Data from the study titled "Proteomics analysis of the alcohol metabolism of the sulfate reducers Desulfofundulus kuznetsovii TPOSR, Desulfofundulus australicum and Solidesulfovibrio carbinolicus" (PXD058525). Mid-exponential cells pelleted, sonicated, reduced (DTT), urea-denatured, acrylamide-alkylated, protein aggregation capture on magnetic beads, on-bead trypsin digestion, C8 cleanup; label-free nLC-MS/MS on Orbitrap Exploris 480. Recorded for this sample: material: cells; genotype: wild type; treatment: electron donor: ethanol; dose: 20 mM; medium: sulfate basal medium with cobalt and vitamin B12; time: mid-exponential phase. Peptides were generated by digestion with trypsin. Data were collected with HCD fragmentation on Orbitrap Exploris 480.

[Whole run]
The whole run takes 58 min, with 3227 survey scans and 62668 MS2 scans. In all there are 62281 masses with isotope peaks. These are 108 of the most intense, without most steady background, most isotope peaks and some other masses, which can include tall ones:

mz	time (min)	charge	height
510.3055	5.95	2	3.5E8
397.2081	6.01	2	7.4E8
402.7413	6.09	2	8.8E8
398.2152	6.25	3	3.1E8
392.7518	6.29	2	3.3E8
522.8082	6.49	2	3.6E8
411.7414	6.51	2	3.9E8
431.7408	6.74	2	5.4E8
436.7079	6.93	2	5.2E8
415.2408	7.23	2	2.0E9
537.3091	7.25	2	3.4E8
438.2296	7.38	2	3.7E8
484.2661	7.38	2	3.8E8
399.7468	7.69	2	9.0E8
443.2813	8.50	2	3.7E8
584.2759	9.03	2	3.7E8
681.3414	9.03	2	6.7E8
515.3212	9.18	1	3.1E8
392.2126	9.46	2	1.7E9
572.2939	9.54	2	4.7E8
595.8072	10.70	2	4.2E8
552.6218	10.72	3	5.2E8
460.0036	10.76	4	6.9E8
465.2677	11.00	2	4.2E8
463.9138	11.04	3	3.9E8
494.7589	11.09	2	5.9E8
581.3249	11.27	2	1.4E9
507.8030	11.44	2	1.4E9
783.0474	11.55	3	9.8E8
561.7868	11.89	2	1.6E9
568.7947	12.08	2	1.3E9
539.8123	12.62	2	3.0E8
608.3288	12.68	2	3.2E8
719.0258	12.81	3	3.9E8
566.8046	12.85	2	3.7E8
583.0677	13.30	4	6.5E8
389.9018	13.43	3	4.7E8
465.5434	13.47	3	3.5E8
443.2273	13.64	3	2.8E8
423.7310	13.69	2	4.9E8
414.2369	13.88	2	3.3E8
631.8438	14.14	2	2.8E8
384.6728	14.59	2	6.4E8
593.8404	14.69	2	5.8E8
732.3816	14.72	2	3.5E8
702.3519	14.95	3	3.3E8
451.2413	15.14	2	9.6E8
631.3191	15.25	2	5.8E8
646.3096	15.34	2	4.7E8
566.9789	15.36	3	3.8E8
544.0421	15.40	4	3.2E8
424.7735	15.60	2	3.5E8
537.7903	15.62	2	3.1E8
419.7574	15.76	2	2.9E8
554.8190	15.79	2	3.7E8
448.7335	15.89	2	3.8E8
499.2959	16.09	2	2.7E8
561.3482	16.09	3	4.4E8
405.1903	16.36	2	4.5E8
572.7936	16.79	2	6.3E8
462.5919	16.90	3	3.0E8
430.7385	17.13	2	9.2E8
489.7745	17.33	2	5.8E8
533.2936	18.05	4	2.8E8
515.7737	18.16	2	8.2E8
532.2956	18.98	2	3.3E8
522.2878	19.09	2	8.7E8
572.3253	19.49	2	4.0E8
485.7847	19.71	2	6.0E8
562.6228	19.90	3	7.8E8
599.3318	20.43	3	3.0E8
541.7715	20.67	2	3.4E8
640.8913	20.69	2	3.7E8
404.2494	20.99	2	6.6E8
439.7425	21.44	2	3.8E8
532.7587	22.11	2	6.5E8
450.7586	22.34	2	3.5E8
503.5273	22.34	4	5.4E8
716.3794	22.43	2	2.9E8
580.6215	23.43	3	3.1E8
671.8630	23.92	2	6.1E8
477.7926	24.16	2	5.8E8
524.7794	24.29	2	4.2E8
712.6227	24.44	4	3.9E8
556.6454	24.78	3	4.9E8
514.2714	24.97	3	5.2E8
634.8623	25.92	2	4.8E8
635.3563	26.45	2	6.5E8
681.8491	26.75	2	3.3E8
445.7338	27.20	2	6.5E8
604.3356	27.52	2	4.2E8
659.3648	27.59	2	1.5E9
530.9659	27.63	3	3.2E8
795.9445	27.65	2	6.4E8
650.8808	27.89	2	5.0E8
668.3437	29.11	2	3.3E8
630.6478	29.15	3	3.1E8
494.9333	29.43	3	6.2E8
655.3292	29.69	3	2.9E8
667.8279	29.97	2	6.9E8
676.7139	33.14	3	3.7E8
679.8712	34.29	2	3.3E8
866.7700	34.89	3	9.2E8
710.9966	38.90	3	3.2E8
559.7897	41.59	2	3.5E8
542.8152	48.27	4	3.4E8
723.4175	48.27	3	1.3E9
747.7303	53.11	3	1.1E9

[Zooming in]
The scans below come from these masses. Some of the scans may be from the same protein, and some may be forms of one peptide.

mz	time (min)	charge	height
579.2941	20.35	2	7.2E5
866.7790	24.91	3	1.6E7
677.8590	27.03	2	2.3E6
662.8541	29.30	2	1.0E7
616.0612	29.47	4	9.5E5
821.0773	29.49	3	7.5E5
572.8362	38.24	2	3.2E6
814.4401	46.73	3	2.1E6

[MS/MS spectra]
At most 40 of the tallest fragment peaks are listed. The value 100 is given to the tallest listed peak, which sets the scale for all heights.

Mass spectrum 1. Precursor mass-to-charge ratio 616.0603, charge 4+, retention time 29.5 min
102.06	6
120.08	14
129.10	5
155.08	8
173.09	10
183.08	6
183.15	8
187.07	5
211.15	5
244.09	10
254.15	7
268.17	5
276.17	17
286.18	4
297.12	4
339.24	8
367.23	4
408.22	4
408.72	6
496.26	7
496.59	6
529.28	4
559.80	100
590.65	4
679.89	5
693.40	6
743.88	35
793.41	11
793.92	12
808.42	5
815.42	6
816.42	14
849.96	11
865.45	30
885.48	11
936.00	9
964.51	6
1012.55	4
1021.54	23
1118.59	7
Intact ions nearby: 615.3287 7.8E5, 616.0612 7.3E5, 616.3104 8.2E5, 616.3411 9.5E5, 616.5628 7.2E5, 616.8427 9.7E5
Possible peptides:
1) EAGGEFTALVPGRDTLFTHADTR (confidence 0.90)
Source protein: Uncharacterized protein (C3Y92_10105, A0A4P6HNE9, Solidesulfovibrio carbinolicus)
What each peak is: 276.17: y2 +TR, 743.88: y13++, 496.26: y13+++, 793.41: y14++ +V, 529.28: y14+++, 849.96: y15++ +L, 885.48: y16++ +A, 590.65: y16+++, 936.00: y17++ +T, 183.08: b2-H2O, 297.12: b4-H2O, 102.06: a1, 173.09: a2, 244.09: GGE internal, 254.15: VPG internal, 286.18: TAL internal, 120.08: immonium F
Likely co-fragmented peptide: LPGVGDASIFGAK (2+), giving 211.15: b2, 268.17: b3, 367.23: b4, 865.45: y9, 964.51: y10, 1021.54: y11, 1118.59: y12

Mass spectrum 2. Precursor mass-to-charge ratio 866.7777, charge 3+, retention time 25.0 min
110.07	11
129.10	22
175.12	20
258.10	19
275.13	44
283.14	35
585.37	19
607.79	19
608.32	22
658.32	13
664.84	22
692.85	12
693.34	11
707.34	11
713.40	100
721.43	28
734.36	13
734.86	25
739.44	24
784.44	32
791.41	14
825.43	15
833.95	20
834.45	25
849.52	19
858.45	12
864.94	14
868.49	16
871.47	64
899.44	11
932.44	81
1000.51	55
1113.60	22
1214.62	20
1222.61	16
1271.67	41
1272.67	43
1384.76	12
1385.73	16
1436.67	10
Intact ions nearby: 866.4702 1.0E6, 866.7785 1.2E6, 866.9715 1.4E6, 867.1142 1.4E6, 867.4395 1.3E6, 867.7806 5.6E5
Possible peptides:
1) HHPFTSPQPGQLGTLESAPGEALAR (confidence 0.99)
Source protein: Aspartate--tRNA(Asp/Asn) ligase (aspS, A0A4P6HGZ5, Solidesulfovibrio carbinolicus)
What each peak is: 175.12: y1 +R, 713.40: y7, 784.44: y8 +A, 871.47: y9 +S, 1000.51: y10 +E, 1113.60: y11 +L, 1271.67: y13 +GT, 1384.76: y14 +L, 833.95: y17++ +PGQ, 275.13: b2 +HH, 707.34: b6, 932.44: b8 +PQ, 607.79: b11++ +PGQ, 692.85: b13++ +LG, 825.43: y17-NH3++, 1222.61: y24-NH3++, 734.36: b14-H2O++, 734.86: b14-NH3++, 899.44: b17-NH3++, 283.14: QPG internal, 110.07: immonium H, 834.45: y17++ isotope, 1272.67: y13 isotope

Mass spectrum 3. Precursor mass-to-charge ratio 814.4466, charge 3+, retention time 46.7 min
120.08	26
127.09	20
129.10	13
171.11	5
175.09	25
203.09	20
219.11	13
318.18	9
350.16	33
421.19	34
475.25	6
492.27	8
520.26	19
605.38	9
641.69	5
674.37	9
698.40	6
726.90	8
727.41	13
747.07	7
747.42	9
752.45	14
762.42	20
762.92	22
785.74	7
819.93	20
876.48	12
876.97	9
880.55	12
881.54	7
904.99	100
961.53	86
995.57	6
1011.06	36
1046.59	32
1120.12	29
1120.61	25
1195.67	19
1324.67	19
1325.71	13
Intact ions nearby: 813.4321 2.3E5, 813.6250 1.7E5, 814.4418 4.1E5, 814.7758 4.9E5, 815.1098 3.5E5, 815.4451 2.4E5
Possible peptides:
1) AMFAVLGIDAKEAEDKFGFLLR (confidence 0.90)
Source protein: Aspartate--tRNA(Asp/Asn) ligase (aspS, A0A4P6HGZ5, Solidesulfovibrio carbinolicus)
What each peak is: 605.38: y5, 752.45: y6 +F, 880.55: y7 +K, 995.57: y8 +D, 1195.67: y10 +AE, 726.90: y12++ +KE, 762.42: y13++ +A, 819.93: y14++ +D, 876.48: y15++ +I, 904.99: y16++ +G, 961.53: y17++ +L, 1011.06: y18++ +V, 1046.59: y19++ +A, 1120.12: y20++ +F, 203.09: b2 +AM, 350.16: b3 +F, 421.19: b4 +A, 520.26: b5 +V, 175.09: a2, 492.27: a5, 171.11: AV internal, 219.11: FA internal, 318.18: FAV internal, 120.08: immonium F, 727.41: y12++ isotope

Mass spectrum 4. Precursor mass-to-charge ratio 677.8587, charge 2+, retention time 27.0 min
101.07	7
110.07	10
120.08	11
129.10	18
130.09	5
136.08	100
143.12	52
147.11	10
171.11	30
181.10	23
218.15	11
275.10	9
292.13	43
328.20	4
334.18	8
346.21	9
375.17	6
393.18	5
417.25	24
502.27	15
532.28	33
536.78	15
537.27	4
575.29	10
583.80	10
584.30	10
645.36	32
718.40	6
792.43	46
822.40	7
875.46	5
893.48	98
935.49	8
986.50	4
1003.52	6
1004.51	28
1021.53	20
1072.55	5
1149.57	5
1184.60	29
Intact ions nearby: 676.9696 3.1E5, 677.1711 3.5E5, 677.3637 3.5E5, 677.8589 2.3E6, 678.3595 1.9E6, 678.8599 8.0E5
Possible peptides:
1) AVYQTFLDAQAK (confidence 0.99)
Source protein: Uncharacterized protein (C3Y92_10105, A0A4P6HNE9, Solidesulfovibrio carbinolicus)
What each peak is: 147.11: y1 +K, 218.15: y2 +A, 346.21: y3 +Q, 417.25: y4 +A, 532.28: y5 +D, 645.36: y6 +L, 792.43: y7 +F, 893.48: y8 +T, 1021.53: y9 +Q, 1184.60: y10 +Y, 171.11: b2 +AV, 334.18: b3 +Y, 129.10: y1-H2O, 130.09: y1-NH3, 328.20: y3-H2O, 875.46: y8-H2O, 1003.52: y9-H2O, 1004.51: y9-NH3, 502.27: y9-H2O++, 583.80: y10-H2O++, 143.12: a2, 292.13: YQ internal, 375.17: YQT-H2O internal, 393.18: YQT internal, 101.07: immonium Q, 120.08: immonium F, 136.08: immonium Y, 584.30: y10-H2O++ isotope

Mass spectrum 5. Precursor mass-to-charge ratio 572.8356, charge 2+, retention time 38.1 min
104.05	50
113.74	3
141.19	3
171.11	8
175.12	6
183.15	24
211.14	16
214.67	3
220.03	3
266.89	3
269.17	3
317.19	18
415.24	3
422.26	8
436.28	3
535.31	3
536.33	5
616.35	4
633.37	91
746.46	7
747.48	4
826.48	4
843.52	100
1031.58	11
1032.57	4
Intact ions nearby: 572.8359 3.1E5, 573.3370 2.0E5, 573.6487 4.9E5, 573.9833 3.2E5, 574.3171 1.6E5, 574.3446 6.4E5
Possible peptides:
1) LGMPLPFTLR (confidence 0.99)
Source protein: Uncharacterized protein (C3Y92_10105, A0A4P6HNE9, Solidesulfovibrio carbinolicus)
What each peak is: 175.12: y1 +R, 536.33: y4 +FTL, 633.37: y5 +P, 317.19: y5++, 746.46: y6 +L, 843.52: y7 +P, 422.26: y7++, 1031.58: y9 +GM, 171.11: b2 +LG, 616.35: y5-NH3, 183.15: PL-CO internal, 211.14: PL internal, 104.05: immonium M

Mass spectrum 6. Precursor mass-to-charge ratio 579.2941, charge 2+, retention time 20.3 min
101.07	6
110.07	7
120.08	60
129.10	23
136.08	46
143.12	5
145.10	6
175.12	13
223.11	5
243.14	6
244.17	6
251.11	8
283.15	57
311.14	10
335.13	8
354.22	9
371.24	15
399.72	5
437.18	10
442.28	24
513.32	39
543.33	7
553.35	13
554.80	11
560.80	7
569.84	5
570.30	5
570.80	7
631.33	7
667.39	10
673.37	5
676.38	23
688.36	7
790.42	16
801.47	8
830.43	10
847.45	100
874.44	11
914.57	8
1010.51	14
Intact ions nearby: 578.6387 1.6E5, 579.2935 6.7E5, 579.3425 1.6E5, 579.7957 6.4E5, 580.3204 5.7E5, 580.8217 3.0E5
Possible peptides:
1) FYGNYAAPVR (confidence 0.99)
Source protein: Uncharacterized protein (C3Y92_10105, A0A4P6HNE9, Solidesulfovibrio carbinolicus)
What each peak is: 175.12: y1 +R, 371.24: y3 +PV, 442.28: y4 +A, 513.32: y5 +A, 676.38: y6 +Y, 790.42: y7 +N, 847.45: y8 +G, 1010.51: y9 +Y, 311.14: b2 +FY, 354.22: y3-NH3, 830.43: y8-NH3, 283.15: a2, 335.13: YGN internal, 120.08: immonium F, 136.08: immonium Y

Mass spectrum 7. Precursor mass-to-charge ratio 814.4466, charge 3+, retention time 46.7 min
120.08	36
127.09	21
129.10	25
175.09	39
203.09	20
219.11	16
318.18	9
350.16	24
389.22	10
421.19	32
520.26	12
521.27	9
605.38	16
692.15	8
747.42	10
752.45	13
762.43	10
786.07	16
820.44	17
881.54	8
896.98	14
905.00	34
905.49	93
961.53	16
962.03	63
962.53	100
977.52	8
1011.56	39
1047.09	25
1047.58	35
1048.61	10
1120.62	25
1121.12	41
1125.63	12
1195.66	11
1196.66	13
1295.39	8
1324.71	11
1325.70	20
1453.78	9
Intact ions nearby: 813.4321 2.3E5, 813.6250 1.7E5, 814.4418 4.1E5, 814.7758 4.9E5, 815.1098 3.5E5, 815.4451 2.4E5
Same precursor as scan 3 and at about the same time. Shared peaks include scan 3's b4, b5, y5, y6, y10, y13++, y16++ and y17++.
Possible peptides:
1) AMFAVLGIDAKEAEDKFGFLLR (confidence 0.90)
Source protein: Aspartate--tRNA(Asp/Asn) ligase (aspS, A0A4P6HGZ5, Solidesulfovibrio carbinolicus)
What each peak is: 605.38: y5, 752.45: y6 +F, 1195.66: y10, 1324.71: y11 +E, 762.43: y13++ +AK, 905.00: y16++ +GID, 961.53: y17++ +L, 203.09: b2 +AM, 350.16: b3 +F, 421.19: b4 +A, 520.26: b5 +V, 175.09: a2, 318.18: FAV internal, 120.08: immonium F, 1196.66: y10 isotope

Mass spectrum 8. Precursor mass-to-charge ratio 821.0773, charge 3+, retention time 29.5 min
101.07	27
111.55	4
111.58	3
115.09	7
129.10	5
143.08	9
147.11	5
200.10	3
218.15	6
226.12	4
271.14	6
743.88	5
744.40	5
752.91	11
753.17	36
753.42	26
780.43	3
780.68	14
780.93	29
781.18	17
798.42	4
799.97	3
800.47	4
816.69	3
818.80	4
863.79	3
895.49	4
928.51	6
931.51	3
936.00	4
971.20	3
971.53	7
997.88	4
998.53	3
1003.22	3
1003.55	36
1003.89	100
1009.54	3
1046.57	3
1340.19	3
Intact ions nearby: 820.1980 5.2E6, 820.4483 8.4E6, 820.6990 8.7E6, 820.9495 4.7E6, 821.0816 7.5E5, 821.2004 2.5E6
Possible peptides:
1) EAGGEFTALVPGRDTLFTHADTR (confidence 0.60)
2) other (confidence 0.40)
Source protein: Uncharacterized protein (C3Y92_10105, A0A4P6HNE9, Solidesulfovibrio carbinolicus), if the peptide is right
What each peak is: 743.88: y13++, 936.00: y17++, 1009.54: y18++ +F

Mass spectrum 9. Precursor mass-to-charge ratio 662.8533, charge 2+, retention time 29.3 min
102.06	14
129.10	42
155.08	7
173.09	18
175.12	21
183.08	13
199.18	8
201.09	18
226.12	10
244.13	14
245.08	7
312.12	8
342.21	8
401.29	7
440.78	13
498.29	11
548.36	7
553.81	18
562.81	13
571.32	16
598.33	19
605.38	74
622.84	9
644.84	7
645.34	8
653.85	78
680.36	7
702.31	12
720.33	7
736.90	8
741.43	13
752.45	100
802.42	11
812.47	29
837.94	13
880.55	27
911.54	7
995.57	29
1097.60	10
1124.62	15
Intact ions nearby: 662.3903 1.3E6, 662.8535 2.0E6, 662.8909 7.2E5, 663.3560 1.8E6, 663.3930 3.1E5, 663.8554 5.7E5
Against scan 3, the neutral mass is about 1116.63 Da lighter. Shared peaks include that scan's y5, y6, y7 and y8.
Possible peptides:
1) EAEDKFGFLLR (confidence 0.99)
Source protein: Aspartate--tRNA(Asp/Asn) ligase (aspS, A0A4P6HGZ5, Solidesulfovibrio carbinolicus)
What each peak is: 175.12: y1 +R, 401.29: y3 +LL, 548.36: y4 +F, 605.38: y5 +G, 752.45: y6 +F, 880.55: y7 +K, 440.78: y7++, 995.57: y8 +D, 498.29: y8++, 1124.62: y9 +E, 562.81: y9++, 598.33: y10++ +A, 201.09: b2 +EA, 720.33: b6, 553.81: y9-H2O++, 183.08: b2-H2O, 312.12: b3-H2O, 702.31: b6-H2O, 102.06: a1, 173.09: a2, 653.85: precursor-H2O++, 244.13: DK internal, 245.08: ED internal
Likely co-fragmented peptide: LLDAVAAVPGIER (2+), giving 342.21: b3, 571.32: y5, 741.43: y7, 812.47: y8, 911.54: y9, 1097.60: y11

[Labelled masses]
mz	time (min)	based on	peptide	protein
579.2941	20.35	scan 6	FYGNYAAPVR	Uncharacterized protein (A0A4P6HNE9)
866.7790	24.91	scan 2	HHPFTSPQPGQLGTLESAPGEALAR	aspS
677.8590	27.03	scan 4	AVYQTFLDAQAK	Uncharacterized protein (A0A4P6HNE9)
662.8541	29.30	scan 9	EAEDKFGFLLR	aspS
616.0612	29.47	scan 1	EAGGEFTALVPGRDTLFTHADTR	Uncharacterized protein (A0A4P6HNE9)
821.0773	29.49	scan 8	EAGGEFTALVPGRDTLFTHADTR (uncertain)	Uncharacterized protein (A0A4P6HNE9), if the peptide is right
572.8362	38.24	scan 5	LGMPLPFTLR	Uncharacterized protein (A0A4P6HNE9)
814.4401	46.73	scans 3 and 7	AMFAVLGIDAKEAEDKFGFLLR	aspS

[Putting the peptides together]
- Scans 1, 4, 5 and 6: 4 peptides of Uncharacterized protein (C3Y92_10105, A0A4P6HNE9, Solidesulfovibrio carbinolicus). These scans cover residues 40-51, 79-88, 104-126 and 132-141 of its 276 residues. Scan 8 may belong here too.
- Scans 2, 3, 7 and 9: 3 peptides of Aspartate--tRNA(Asp/Asn) ligase (aspS, A0A4P6HGZ5, Solidesulfovibrio carbinolicus). These scans cover residues 456-480 and 506-527 of its 601 residues.